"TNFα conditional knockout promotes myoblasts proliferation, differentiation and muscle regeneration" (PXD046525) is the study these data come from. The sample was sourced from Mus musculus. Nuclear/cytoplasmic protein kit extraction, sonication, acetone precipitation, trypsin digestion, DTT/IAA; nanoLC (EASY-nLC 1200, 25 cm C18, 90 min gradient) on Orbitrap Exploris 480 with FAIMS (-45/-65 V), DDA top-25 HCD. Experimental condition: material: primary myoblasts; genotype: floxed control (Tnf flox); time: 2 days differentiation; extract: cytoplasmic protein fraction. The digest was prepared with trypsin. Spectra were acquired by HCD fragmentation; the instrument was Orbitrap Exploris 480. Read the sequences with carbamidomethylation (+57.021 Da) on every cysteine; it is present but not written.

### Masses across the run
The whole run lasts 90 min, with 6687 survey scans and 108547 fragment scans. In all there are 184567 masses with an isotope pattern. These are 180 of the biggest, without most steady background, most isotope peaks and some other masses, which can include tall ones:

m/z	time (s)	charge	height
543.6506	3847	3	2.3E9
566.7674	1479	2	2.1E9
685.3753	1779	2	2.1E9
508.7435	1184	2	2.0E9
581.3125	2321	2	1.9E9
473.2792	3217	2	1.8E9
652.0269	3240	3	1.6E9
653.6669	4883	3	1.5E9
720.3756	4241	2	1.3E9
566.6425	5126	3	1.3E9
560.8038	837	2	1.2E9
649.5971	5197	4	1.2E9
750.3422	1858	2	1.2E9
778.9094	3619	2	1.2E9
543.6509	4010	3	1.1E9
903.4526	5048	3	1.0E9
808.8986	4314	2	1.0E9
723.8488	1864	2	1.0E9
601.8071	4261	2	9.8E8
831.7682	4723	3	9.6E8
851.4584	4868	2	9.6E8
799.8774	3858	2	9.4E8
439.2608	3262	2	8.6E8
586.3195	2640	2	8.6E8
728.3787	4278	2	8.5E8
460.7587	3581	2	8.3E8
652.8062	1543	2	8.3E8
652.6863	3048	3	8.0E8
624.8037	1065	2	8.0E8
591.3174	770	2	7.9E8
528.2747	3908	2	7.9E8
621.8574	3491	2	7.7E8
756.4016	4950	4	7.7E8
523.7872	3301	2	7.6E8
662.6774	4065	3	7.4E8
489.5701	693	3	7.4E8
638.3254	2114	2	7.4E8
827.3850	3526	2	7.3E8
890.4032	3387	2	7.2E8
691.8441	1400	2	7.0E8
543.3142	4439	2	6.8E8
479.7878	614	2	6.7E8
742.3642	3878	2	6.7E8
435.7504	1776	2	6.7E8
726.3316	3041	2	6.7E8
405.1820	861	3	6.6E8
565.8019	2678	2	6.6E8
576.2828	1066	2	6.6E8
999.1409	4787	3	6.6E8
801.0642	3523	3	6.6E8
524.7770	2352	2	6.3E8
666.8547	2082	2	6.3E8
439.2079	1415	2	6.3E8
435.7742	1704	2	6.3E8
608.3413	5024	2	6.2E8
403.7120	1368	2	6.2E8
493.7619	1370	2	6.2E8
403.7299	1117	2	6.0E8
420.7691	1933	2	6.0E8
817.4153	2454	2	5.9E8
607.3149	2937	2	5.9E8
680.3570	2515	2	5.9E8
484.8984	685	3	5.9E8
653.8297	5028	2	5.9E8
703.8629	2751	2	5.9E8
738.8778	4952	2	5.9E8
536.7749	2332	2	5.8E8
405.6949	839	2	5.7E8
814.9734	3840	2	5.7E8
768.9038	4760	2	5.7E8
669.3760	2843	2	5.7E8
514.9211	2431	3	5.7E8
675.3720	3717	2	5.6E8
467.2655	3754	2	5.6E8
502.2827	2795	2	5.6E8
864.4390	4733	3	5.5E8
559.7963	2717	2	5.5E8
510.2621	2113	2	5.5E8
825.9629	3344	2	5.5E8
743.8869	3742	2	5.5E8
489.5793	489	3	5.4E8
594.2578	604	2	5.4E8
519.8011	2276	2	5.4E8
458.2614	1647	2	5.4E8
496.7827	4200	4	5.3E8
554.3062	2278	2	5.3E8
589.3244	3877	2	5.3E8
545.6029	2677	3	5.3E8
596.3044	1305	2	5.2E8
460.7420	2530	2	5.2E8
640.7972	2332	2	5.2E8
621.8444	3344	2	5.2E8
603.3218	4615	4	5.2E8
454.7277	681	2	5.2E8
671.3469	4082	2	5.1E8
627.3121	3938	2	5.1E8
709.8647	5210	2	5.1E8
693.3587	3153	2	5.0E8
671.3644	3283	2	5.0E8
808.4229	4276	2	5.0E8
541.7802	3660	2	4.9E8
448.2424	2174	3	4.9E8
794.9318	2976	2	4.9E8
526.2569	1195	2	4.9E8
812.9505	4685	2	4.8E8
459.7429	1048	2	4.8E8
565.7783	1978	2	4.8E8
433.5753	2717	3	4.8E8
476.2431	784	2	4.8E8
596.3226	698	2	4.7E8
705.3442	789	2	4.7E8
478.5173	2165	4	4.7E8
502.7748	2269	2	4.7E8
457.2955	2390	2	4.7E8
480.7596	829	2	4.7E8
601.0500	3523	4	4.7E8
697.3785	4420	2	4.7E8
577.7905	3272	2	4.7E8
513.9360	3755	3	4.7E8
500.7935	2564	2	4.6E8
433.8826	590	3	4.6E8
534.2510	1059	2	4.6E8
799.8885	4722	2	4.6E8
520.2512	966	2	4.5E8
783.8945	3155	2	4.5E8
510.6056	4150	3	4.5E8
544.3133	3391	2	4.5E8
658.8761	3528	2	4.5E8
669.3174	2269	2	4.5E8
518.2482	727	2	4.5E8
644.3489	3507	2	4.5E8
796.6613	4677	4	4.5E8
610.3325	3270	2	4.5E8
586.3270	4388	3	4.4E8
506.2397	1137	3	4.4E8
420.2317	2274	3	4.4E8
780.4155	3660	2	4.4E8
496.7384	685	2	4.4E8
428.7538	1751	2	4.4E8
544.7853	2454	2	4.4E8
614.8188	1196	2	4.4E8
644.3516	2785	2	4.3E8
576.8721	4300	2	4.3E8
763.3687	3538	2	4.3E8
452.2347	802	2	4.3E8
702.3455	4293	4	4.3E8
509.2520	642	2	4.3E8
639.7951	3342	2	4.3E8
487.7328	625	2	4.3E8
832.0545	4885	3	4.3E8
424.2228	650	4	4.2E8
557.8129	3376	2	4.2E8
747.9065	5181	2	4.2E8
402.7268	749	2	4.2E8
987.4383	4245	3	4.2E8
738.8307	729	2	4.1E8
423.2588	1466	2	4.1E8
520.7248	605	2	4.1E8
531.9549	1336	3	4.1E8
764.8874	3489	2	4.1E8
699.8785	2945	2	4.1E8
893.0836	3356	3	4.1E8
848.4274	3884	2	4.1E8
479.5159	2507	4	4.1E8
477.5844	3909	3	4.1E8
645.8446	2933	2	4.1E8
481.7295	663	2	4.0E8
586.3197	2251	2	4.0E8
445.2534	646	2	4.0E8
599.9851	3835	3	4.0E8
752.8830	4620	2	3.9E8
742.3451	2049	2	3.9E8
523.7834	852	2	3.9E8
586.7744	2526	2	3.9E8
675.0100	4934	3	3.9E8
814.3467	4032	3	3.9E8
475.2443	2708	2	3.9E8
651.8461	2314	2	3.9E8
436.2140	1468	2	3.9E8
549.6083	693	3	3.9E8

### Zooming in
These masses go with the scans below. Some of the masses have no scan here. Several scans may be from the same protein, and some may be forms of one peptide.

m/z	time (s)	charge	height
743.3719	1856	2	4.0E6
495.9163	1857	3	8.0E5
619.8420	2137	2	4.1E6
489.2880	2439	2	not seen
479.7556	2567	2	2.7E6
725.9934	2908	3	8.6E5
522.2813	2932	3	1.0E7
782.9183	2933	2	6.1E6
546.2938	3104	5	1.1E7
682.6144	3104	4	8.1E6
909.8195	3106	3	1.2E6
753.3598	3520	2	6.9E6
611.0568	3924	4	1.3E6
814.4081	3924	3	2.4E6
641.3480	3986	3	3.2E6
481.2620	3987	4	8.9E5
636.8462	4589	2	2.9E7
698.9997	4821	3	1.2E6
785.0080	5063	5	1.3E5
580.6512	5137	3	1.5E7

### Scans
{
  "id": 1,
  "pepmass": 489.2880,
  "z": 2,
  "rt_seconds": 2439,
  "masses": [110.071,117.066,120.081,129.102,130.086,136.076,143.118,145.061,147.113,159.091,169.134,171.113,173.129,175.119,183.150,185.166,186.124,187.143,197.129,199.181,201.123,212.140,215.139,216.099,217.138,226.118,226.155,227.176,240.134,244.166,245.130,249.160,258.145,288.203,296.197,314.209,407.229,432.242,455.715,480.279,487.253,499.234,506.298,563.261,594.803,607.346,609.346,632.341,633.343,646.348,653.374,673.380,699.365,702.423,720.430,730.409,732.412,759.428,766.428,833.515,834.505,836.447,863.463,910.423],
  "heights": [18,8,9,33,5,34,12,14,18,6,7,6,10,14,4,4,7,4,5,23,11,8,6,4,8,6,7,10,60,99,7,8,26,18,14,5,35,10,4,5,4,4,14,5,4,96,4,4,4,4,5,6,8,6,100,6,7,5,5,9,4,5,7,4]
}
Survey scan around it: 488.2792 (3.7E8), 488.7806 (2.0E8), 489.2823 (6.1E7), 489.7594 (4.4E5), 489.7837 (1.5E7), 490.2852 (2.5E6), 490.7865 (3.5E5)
Interpreted peaks:
- 117.066: a2
- 129.102: y1-H2O
- 130.086: y1-NH3
- 136.076: immonium Y
- 145.061: b2
- 147.113: y1
- 173.129: int SI-CO
- 187.143: int IT-CO
- 197.129: int IT-H2O
- 199.181: int II-CO
- 201.123: int SI
- 215.139: int IT
- 226.155: y2-H2O
- 227.176: int II
- 240.134: b3-H2O
- 244.166: y2
- 258.145: b3
- 296.197: int SII-H2O
- 314.209: int SII
- 407.229: y3
- 480.279: parent-H2O++
- 506.298: y4
- 607.346: y5
- 702.423: y6-H2O
- 720.430: y6
- 833.515: y7
Proposed peptide: GSIITVYPK [near certain]
Protein: Epididymis-specific alpha-mannosidase (Man2b2, O54782)

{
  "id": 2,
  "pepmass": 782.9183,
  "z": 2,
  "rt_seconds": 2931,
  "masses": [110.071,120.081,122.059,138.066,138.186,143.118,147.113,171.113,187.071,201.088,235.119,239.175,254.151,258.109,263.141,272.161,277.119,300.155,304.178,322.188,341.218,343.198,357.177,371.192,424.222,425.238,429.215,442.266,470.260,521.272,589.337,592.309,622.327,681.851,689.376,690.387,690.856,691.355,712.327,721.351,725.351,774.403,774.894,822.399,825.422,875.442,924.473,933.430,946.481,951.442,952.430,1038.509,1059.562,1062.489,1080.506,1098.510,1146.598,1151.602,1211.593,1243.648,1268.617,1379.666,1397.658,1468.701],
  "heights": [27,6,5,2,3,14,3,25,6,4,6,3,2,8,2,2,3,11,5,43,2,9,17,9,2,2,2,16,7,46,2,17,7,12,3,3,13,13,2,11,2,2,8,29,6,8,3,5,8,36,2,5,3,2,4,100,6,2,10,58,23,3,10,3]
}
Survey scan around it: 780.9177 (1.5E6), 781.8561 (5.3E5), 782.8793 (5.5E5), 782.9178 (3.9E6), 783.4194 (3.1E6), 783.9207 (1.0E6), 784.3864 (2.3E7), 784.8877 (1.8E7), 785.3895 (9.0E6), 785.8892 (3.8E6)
Interpreted peaks:
- 110.071: immonium H
- 254.151: int SLA-H2O
- 258.109: int AGE
- 272.161: int SLA
- 300.155: int GEL
- 304.178: b3-H2O
- 322.188: b3
- 371.192: int LAGE
- 429.215: y7-H2O++
- 622.327: y11++
- 681.851: y12-H2O++
- 689.376: y5
- 690.387: b7
- 690.856: y12++
- 691.355: y12++ isotope
- 774.403: parent-NH3++
- 875.442: y7
- 946.481: y8
- 1059.562: y9
- 1146.598: y10
- 1243.648: y11
Proposed peptide: LAHPSLAGELLCQR [near certain]
Protein: Epididymis-specific alpha-mannosidase (Man2b2, O54782)

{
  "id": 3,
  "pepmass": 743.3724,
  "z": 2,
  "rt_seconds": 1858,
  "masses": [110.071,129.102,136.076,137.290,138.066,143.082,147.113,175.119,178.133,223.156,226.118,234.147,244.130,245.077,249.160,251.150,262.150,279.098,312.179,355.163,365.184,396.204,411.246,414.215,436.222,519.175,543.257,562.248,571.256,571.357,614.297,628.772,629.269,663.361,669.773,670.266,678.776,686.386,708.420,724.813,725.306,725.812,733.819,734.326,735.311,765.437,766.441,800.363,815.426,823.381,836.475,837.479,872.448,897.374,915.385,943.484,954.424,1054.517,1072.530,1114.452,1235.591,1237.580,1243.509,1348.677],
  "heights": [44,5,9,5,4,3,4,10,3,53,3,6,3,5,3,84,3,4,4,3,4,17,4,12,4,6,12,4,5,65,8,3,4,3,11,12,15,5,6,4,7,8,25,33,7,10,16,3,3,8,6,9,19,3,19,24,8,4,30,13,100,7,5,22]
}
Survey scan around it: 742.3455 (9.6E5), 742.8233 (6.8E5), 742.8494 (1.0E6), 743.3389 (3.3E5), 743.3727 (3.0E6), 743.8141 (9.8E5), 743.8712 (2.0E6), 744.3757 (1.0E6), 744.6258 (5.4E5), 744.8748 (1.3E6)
Interpreted peaks:
- 110.071: immonium H
- 136.076: immonium Y
- 175.119: y1
- 223.156: a2
- 245.077: int ED
- 251.150: b2
- 262.150: y2
- 396.204: b3-H2O
- 414.215: b3
- 543.257: b4
- 571.357: y5
- 614.297: b5
- 686.386: y6
- 800.363: b7
- 815.426: y7
- 872.448: y8
- 897.374: b8-H2O
- 915.385: b8
- 943.484: y9
- 1054.517: y10-H2O
- 1072.530: y10
- 1235.591: y11
- 1348.677: y12
Proposed peptide: HLYEAGEDPVLSR [near certain]
Protein: Epididymis-specific alpha-mannosidase (Man2b2, O54782)

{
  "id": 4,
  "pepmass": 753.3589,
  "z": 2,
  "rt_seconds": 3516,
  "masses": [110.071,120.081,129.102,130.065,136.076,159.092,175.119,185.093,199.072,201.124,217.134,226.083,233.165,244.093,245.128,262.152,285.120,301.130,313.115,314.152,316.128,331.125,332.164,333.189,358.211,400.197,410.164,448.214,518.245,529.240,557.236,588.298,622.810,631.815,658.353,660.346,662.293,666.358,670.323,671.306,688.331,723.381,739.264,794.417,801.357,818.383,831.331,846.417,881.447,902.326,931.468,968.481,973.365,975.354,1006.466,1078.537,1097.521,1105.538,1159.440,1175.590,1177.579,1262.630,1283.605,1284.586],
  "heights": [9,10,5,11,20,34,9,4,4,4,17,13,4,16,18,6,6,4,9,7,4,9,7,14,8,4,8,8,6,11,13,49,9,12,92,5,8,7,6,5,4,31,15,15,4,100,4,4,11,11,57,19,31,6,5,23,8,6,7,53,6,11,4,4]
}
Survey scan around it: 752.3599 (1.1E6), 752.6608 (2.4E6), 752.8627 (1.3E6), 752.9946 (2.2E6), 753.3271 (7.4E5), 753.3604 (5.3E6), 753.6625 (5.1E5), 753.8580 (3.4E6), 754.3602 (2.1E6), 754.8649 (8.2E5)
Interpreted peaks:
- 120.081: immonium F
- 175.119: y1
- 185.093: int SP
- 217.134: int PF-CO
- 226.083: b2-H2O
- 244.093: b2
- 245.128: int PF
- 262.152: y2
- 313.115: b3-H2O
- 331.125: b3
- 333.189: y3
- 358.211: int PFL
- 410.164: b4-H2O
- 448.214: y4
- 518.245: int PFLC
- 557.236: b5-H2O
- 588.298: y10++
- 622.810: y11-H2O++
- 631.815: y11++
- 658.353: y6
- 670.323: b6-H2O
- 671.306: b6-NH3
- 688.331: b6
- 801.357: y7-NH3
- 818.383: y7
- 831.331: b7-NH3
- 931.468: y8
- 1078.537: y9
- 1175.590: y10
- 1262.630: y11
Proposed peptide: ENSPFLCPLDASR [near certain]
Protein: Solute carrier family 12 member 4 (Slc12a4, Q9JIS8)

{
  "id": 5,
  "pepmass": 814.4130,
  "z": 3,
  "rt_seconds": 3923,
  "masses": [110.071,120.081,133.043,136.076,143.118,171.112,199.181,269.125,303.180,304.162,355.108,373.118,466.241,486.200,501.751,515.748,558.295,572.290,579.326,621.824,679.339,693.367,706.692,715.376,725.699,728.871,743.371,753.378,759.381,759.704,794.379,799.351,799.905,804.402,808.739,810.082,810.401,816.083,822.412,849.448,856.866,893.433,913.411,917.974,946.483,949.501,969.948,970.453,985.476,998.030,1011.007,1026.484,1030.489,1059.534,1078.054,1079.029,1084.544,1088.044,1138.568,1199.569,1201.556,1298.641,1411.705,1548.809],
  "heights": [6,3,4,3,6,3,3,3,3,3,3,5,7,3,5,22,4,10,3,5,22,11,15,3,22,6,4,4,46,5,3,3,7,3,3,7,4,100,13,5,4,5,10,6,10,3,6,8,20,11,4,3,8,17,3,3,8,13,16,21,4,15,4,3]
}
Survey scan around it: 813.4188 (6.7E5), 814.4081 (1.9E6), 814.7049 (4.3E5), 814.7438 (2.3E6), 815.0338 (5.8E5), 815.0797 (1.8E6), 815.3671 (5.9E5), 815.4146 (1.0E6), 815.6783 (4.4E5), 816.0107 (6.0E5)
Interpreted peaks:
- 110.071: immonium H
- 133.043: immonium C(cam)
- 136.076: immonium Y
- 269.125: b3-H2O
- 303.180: y3
- 466.241: y4
- 515.748: b9++
- 572.290: b10++
- 579.326: y5
- 621.824: b11++
- 679.339: b12++
- 693.367: y6
- 728.871: b13++
- 804.402: y7-H2O
- 808.739: parent-NH3+++
- 810.401: b14++
- 822.412: y7
- 893.433: b8
- 949.501: y16++
- 985.476: y8
- 998.030: y17++
- 1030.489: b9
- 1078.054: y18++
- 1084.544: y9
- 1199.569: y10
- 1298.641: y11
Proposed peptide: ASQCPHIVHIVDVYENLYAGR [very likely]
Protein: MAP kinase-activated protein kinase 2 (Mapkapk2, P49138)

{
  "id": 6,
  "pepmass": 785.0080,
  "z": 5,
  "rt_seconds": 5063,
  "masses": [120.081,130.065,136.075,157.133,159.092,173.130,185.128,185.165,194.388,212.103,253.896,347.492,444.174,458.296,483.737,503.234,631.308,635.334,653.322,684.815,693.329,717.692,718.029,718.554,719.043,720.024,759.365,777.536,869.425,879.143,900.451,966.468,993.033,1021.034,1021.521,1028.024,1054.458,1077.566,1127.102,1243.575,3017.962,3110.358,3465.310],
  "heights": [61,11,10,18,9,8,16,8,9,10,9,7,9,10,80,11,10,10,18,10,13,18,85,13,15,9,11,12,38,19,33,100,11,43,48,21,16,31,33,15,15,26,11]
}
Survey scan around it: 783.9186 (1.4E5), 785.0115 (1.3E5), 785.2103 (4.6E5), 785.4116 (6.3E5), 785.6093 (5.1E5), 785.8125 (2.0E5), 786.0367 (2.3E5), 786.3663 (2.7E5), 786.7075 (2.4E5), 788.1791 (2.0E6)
Interpreted peaks:
- 120.081: immonium F
- 136.075: immonium Y
- 157.133: a2
- 185.128: b2
- 631.308: int PEFTGV
- 635.334: y5
- 900.451: y14++
- 1021.034: y17++
- 1077.566: y18++
- 1127.102: y19++
Proposed peptide: ALPEFTGVQTQDPNAVVIGLAPEHFHYQLLNQAFR [toss-up]
Protein: Haloacid dehalogenase-like hydrolase domain-containing protein 2 (Hdhd2, Q3UGR5), if the peptide is right

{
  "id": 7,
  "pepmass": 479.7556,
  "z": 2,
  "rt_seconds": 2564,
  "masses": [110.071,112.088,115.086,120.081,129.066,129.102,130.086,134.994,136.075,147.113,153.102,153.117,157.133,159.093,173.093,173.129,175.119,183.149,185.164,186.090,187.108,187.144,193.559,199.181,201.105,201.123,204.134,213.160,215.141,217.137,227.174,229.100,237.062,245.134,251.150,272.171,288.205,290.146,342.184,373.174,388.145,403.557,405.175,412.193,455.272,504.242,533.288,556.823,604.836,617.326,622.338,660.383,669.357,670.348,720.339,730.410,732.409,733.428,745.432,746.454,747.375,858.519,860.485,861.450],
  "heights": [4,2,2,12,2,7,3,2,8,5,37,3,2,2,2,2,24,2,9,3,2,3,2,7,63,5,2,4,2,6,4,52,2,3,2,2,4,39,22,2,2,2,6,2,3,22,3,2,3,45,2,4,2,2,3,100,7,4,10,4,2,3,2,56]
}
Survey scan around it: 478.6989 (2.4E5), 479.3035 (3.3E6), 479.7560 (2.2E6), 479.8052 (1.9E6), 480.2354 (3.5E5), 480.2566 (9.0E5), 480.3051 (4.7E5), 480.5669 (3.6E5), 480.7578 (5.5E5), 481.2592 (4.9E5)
Interpreted peaks:
- 112.088: immonium R-NH3
- 175.119: y1
- 185.164: int LV-CO
- 199.181: int LL-CO
- 201.105: a2
- 213.160: int LV
- 217.137: int ML-CO
- 227.174: int LL
- 229.100: b2
- 245.134: int ML
- 290.146: y2
- 342.184: b3
- 388.145: y3-NH3
- 405.175: y3
- 455.272: b4
- 504.242: y4
- 617.326: y5
- 730.410: y6
- 861.450: y7
Proposed peptide: PMLLVDDR [near certain]
Protein: Haloacid dehalogenase-like hydrolase domain-containing protein 2 (Hdhd2, Q3UGR5)

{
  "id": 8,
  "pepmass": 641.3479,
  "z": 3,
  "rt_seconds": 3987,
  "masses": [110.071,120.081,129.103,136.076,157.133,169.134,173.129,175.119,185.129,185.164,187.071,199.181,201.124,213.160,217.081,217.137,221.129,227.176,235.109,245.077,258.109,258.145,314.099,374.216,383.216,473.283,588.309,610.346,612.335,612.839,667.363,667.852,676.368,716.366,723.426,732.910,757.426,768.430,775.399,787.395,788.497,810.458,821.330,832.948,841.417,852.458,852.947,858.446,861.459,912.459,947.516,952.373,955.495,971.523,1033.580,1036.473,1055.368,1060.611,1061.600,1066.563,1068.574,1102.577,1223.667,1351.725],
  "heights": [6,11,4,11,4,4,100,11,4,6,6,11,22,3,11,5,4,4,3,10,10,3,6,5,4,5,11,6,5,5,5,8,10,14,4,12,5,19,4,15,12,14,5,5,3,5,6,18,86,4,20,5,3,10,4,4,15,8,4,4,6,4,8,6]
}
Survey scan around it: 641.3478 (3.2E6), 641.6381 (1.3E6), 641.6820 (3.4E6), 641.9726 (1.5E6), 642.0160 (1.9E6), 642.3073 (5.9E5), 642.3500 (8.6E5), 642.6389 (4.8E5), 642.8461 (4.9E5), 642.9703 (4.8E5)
Interpreted peaks:
- 110.071: immonium H
- 136.076: immonium Y
- 157.133: int AI-CO
- 173.129: a2
- 175.119: y1
- 185.129: int AI
- 187.071: int GE
- 201.124: b2
- 258.109: int GEA
- 258.145: b3
- 383.216: y3
- 610.346: y5
- 612.335: y10++
- 612.839: y10++ isotope
- 667.363: y11-H2O++
- 667.852: y11-NH3++
- 676.368: y11++
- 723.426: y6
- 732.910: y12++
- 768.430: y13++
- 810.458: y7
- 832.948: y14++
- 852.458: y15-H2O++
- 852.947: y15-NH3++
- 861.459: y15++
- 947.516: y8
- 1060.611: y9
- 1223.667: y10
- 1351.725: y11
Proposed peptide: SIGEAIQYLHSINIAHR [near certain]
Protein: MAP kinase-activated protein kinase 2 (Mapkapk2, P49138)
Further peaks fit a co-eluting peptide: DESSPYAAMLAAQDVAQR/3 at m/z 641.64, with b2 245.077, y3 374.216, y4 473.283, y5 588.309, y6 716.366, b8 821.330, y8 858.446, b9 952.373, y9 971.523

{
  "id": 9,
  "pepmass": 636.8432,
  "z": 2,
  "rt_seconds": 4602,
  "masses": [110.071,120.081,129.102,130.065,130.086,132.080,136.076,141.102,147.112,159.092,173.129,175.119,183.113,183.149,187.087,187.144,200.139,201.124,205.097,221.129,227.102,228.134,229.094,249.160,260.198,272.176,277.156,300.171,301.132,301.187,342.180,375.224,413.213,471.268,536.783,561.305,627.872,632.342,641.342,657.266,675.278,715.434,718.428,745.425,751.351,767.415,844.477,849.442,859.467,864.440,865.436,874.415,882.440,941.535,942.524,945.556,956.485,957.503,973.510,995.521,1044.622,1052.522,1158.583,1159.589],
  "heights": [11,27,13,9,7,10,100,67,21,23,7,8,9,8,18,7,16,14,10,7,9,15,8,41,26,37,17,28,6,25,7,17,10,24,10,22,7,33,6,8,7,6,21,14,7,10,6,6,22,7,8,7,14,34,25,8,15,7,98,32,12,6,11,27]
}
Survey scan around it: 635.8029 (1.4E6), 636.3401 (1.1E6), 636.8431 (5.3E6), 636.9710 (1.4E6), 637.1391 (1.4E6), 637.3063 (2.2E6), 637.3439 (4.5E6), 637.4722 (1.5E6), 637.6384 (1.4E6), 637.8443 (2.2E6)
Interpreted peaks:
- 129.102: y1-H2O
- 130.086: y1-NH3
- 147.112: y1
- 159.092: immonium W
- 260.198: y2
- 272.176: a2
- 300.171: b2
- 342.180: int NNL
- 375.224: y3
- 413.213: int NNLA
- 561.305: y4
- 632.342: y5
- 641.342: b5
- 745.425: y6
- 859.467: y7
- 956.485: y8-NH3
- 973.510: y8
- 1159.589: y9
Proposed peptide: LWNNLAWDLK [near certain]
Protein: Epididymis-specific alpha-mannosidase (Man2b2, O54782)

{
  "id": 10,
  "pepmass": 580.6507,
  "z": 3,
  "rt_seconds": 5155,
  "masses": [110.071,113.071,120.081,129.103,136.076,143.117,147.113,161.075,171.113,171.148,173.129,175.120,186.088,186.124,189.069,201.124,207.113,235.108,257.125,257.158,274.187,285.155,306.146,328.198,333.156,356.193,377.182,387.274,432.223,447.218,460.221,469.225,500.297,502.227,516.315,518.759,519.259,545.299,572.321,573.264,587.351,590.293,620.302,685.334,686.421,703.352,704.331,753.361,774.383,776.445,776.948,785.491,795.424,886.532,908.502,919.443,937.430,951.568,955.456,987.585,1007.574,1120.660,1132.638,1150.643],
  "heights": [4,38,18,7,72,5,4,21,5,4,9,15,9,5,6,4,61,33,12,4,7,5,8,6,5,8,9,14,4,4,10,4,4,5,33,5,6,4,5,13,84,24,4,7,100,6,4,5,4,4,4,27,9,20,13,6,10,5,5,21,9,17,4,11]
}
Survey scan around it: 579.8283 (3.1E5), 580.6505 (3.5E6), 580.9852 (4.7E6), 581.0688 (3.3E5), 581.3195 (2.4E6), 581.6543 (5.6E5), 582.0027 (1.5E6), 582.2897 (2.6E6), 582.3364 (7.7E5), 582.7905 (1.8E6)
Interpreted peaks:
- 136.076: immonium Y
- 143.117: int VA-CO
- 171.113: int VA
- 173.129: int TV-CO
- 175.120: y1
- 186.088: int AN
- 201.124: int TV
- 207.113: a2
- 235.108: b2
- 257.125: int AAN
- 257.158: y2-NH3
- 274.187: y2
- 285.155: int ANV
- 306.146: b3
- 356.193: int AANV
- 377.182: b4
- 387.274: y3
- 516.315: y4
- 573.264: b6-NH3
- 587.351: y5
- 590.293: b6
- 686.421: y6
- 753.361: b7
- 785.491: y7
- 886.532: y8
- 937.430: b9-H2O
- 955.456: b9
- 987.585: y9
- 1132.638: y10-H2O
- 1150.643: y10
Proposed peptide: AYAANVYTTVVAELVR [near certain]
Protein: Epididymis-specific alpha-mannosidase (Man2b2, O54782)

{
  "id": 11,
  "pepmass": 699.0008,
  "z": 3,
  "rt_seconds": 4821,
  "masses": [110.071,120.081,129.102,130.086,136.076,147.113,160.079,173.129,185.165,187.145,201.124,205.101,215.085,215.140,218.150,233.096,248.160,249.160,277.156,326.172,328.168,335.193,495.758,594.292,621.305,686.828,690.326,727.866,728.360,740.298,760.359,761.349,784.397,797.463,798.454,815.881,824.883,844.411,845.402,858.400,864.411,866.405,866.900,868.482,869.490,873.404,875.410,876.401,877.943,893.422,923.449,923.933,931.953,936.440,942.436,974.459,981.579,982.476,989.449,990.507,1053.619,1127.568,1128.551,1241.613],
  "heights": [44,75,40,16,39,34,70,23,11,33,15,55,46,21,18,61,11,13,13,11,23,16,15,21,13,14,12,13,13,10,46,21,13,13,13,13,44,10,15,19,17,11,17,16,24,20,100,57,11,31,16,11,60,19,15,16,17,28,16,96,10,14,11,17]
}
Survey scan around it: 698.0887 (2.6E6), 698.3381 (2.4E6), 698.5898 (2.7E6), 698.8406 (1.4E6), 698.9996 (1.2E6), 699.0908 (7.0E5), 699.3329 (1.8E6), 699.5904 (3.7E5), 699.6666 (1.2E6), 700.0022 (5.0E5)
Interpreted peaks:
- 110.071: immonium H
- 120.081: immonium F
- 129.102: y1-H2O
- 130.086: y1-NH3
- 147.113: y1
- 187.145: int TI-CO
- 205.101: a2
- 215.085: b2-H2O
- 215.140: int TI
- 233.096: b2
- 248.160: y2
- 328.168: b3-H2O
- 335.193: y3
- 495.758: y8++
- 594.292: y5
- 621.305: y10++
- 686.828: y11++
- 760.359: y12++
- 815.881: y13-H2O++
- 824.883: y13++
- 866.405: y14-H2O++
- 866.900: y14-NH3++
- 875.410: y14++
- 931.953: y15++
- 982.476: y16++
- 990.507: y8
- 1127.568: y9
- 1241.613: y10
Proposed peptide: MTITEFMNHPWIMQSTK [near certain]
Protein: MAP kinase-activated protein kinase 2 (Mapkapk2, P49138)

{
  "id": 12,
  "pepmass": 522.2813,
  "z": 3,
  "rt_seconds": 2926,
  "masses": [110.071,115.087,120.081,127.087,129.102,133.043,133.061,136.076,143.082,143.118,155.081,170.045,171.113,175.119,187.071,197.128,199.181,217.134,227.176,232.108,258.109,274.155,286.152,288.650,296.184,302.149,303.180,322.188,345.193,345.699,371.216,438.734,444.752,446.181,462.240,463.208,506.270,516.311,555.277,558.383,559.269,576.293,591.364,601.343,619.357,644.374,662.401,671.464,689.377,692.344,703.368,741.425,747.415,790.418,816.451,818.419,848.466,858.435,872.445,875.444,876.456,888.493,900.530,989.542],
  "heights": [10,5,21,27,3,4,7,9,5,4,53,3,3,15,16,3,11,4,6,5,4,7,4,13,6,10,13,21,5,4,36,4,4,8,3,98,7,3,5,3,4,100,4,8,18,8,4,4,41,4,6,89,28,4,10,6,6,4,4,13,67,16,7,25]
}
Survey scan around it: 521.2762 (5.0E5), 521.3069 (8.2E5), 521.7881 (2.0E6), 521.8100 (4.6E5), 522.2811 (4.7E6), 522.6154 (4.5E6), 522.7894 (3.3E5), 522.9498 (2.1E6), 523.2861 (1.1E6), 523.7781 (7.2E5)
Same neutral mass as scan 2, at another charge and at about the same time. Recurring here: scan 2's b3, y5 and y7.
Interpreted peaks:
- 110.071: immonium H
- 133.043: immonium C(cam)
- 175.119: y1
- 187.071: int GE
- 199.181: int LL-CO
- 227.176: int LL
- 232.108: y3++
- 258.109: int AGE
- 286.152: y2-NH3
- 288.650: y4++
- 303.180: y2
- 322.188: b3
- 345.193: y5++
- 345.699: b7++
- 438.734: b9++
- 446.181: y3-NH3
- 463.208: y3
- 506.270: b5
- 555.277: int PSLAGE
- 559.269: y4-NH3
- 576.293: y4
- 591.364: a6
- 601.343: b6-H2O
- 619.357: b6
- 689.377: y5
- 747.415: b8
- 818.419: y6
- 848.466: a9
- 875.444: y7
- 876.456: b9
- 989.542: b10
Proposed peptide: LAHPSLAGELLCQR [near certain]
Protein: Epididymis-specific alpha-mannosidase (Man2b2, O54782)
Further peaks fit a co-eluting peptide: GPFPQELVR/2 at m/z 521.79, with b2 155.081, b3 302.149, y4 516.311, y5 644.374, y6 741.425, y7 888.493

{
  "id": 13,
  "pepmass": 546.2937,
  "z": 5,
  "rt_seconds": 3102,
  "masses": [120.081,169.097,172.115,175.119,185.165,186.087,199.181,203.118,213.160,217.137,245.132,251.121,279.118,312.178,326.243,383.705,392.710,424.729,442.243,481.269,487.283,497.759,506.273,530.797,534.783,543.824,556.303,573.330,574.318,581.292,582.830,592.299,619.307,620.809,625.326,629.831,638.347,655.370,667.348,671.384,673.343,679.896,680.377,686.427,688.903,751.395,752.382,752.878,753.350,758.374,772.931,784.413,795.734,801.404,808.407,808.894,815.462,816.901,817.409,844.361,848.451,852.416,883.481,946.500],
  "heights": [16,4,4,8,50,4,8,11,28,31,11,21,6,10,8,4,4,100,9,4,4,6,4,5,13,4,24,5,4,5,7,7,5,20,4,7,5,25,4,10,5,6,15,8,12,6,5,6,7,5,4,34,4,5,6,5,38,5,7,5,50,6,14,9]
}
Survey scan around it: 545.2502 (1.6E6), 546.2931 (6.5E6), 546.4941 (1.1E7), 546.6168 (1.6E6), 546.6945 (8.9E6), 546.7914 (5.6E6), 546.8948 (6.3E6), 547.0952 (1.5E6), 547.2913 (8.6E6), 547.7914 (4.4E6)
Interpreted peaks:
- 175.119: y1
- 185.165: a2
- 213.160: b2
- 312.178: y2
- 326.243: b3
- 383.705: y6-H2O++
- 392.710: y6++
- 442.243: y7++
- 497.759: y8-NH3++
- 506.273: y8++
- 534.783: y9++
- 543.824: b10++
- 556.303: y4
- 592.299: y10++
- 620.809: y11++
- 638.347: y5-NH3
- 655.370: y5
- 671.384: b13-H2O++
- 772.931: b15++
- 784.413: y6
- 801.404: y22+++
- 883.481: y7
Proposed peptide: LVLLAERPHGVSSQGN(deam)GQVEVMLHR [near certain]
Protein: Epididymis-specific alpha-mannosidase (Man2b2, O54782)

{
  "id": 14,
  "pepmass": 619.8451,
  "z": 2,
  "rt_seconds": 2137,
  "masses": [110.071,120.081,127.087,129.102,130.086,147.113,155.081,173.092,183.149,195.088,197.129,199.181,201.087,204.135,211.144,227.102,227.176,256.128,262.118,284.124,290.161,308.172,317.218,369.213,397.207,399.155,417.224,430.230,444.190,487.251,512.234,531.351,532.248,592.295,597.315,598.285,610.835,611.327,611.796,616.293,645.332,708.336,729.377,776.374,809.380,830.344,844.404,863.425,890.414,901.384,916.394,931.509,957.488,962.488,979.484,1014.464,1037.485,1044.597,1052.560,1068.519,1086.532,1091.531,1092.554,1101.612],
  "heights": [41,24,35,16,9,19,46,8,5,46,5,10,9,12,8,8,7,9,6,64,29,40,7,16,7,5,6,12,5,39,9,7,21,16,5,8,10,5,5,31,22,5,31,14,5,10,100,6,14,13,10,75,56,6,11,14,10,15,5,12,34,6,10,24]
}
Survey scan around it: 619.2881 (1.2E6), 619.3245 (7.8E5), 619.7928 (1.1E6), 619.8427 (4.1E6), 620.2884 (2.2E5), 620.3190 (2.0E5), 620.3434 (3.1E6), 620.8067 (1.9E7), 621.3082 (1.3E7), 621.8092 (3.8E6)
Interpreted peaks:
- 110.071: immonium H
- 129.102: y1-H2O
- 130.086: y1-NH3
- 147.113: y1
- 195.088: b2
- 290.161: b3-H2O
- 308.172: b3
- 317.218: y3
- 531.351: y5
- 610.835: parent-H2O++
- 611.327: parent-NH3++
- 708.336: b7
- 809.380: b8
- 931.509: y9
- 979.484: b10
- 1044.597: y10
- 1101.612: y11
Proposed peptide: HGLPSTDTLGLK [very likely]
Protein: Solute carrier family 12 member 4 (Slc12a4, Q9JIS8)
Further peaks fit a co-eluting peptide: GPEIDIEGPEGK/2 at m/z 620.80, with b2 155.081, y2 204.135, b3 284.124, b4 397.207, y4 430.230, y5 487.251, b5 512.234, y6 616.293, y7 729.377, y8 844.404, y9 957.488, b10 1037.485, y10 1086.532

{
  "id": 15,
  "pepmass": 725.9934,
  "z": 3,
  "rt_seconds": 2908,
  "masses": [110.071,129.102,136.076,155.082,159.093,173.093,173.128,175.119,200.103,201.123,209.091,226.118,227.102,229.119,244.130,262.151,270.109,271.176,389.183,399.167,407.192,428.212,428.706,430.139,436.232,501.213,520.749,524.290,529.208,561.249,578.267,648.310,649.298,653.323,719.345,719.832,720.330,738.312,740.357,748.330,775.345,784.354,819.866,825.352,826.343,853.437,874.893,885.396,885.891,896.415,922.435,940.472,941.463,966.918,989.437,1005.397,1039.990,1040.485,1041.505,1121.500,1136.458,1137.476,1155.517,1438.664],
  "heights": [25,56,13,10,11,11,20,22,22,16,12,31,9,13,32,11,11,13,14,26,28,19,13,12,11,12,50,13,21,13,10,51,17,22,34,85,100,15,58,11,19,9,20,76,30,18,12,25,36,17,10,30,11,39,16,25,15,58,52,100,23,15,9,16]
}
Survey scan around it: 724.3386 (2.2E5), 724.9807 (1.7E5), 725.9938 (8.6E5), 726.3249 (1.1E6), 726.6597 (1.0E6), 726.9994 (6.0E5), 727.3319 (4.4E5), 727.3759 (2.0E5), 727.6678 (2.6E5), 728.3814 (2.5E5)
Interpreted peaks:
- 110.071: immonium H
- 136.076: immonium Y
- 159.093: immonium W
- 175.119: y1
- 226.118: b2-H2O
- 227.102: b2-NH3
- 244.130: b2
- 389.183: b3-H2O
- 399.167: int PWD
- 407.192: b3
- 428.706: y7++
- 436.232: y3
- 520.749: y9++
- 578.267: y10++
- 648.310: y5
- 719.345: y6
- 719.832: y12++
- 720.330: y12++ isotope
- 738.312: b6
- 775.345: y13-H2O++
- 784.354: y13++
- 819.866: y14++
- 885.396: y15++
- 885.891: y15++ isotope
- 966.918: y16++
- 1040.485: y9
- 1136.458: b9
- 1155.517: y10
- 1438.664: y12
Proposed peptide: DKYMAEPWDPSHAPDNFR [near certain]
Protein: Solute carrier family 12 member 4 (Slc12a4, Q9JIS8)

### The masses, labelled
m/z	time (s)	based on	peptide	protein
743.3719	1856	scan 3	HLYEAGEDPVLSR	Man2b2
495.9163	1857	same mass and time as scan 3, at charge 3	HLYEAGEDPVLSR	Man2b2
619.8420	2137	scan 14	HGLPSTDTLGLK	Slc12a4
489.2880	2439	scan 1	GSIITVYPK	Man2b2
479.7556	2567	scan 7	PMLLVDDR	Hdhd2
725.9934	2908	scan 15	DKYMAEPWDPSHAPDNFR	Slc12a4
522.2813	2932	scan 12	LAHPSLAGELLCQR	Man2b2
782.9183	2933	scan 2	LAHPSLAGELLCQR	Man2b2
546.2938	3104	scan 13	LVLLAERPHGVSSQGN(deam)GQVEVMLHR	Man2b2
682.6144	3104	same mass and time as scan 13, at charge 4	LVLLAERPHGVSSQGN(deam)GQVEVMLHR	Man2b2
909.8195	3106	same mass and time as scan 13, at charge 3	LVLLAERPHGVSSQGN(deam)GQVEVMLHR	Man2b2
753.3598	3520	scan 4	ENSPFLCPLDASR	Slc12a4
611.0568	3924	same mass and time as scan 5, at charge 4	ASQCPHIVHIVDVYENLYAGR	Mapkapk2
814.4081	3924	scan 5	ASQCPHIVHIVDVYENLYAGR	Mapkapk2
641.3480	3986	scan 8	SIGEAIQYLHSINIAHR	Mapkapk2
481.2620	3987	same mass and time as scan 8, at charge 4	SIGEAIQYLHSINIAHR	Mapkapk2
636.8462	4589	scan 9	LWNNLAWDLK	Man2b2
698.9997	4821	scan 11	MTITEFMNHPWIMQSTK	Mapkapk2
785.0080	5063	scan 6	ALPEFTGVQTQDPNAVVIGLAPEHFHYQLLNQAFR (uncertain)	Hdhd2, if the peptide is right
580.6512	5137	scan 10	AYAANVYTTVVAELVR	Man2b2

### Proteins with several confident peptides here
- Scans 1, 2, 3, 9, 10, 12 and 13: 6 peptides of Epididymis-specific alpha-mannosidase (Man2b2, O54782). These scans cover residues 51-66, 696-709, 781-805, 807-816, 929-941 and 999-1007 of its 1018 residues.
- Scans 4, 14 and 15: 3 peptides of Solute carrier family 12 member 4 (Slc12a4, Q9JIS8). These scans cover residues 45-57, 394-405 and 987-1004 of its 1085 residues.
- Scans 5, 8 and 11: 3 peptides of MAP kinase-activated protein kinase 2 (Mapkapk2, P49138). These scans cover residues 97-117, 155-171 and 300-316 of its 386 residues.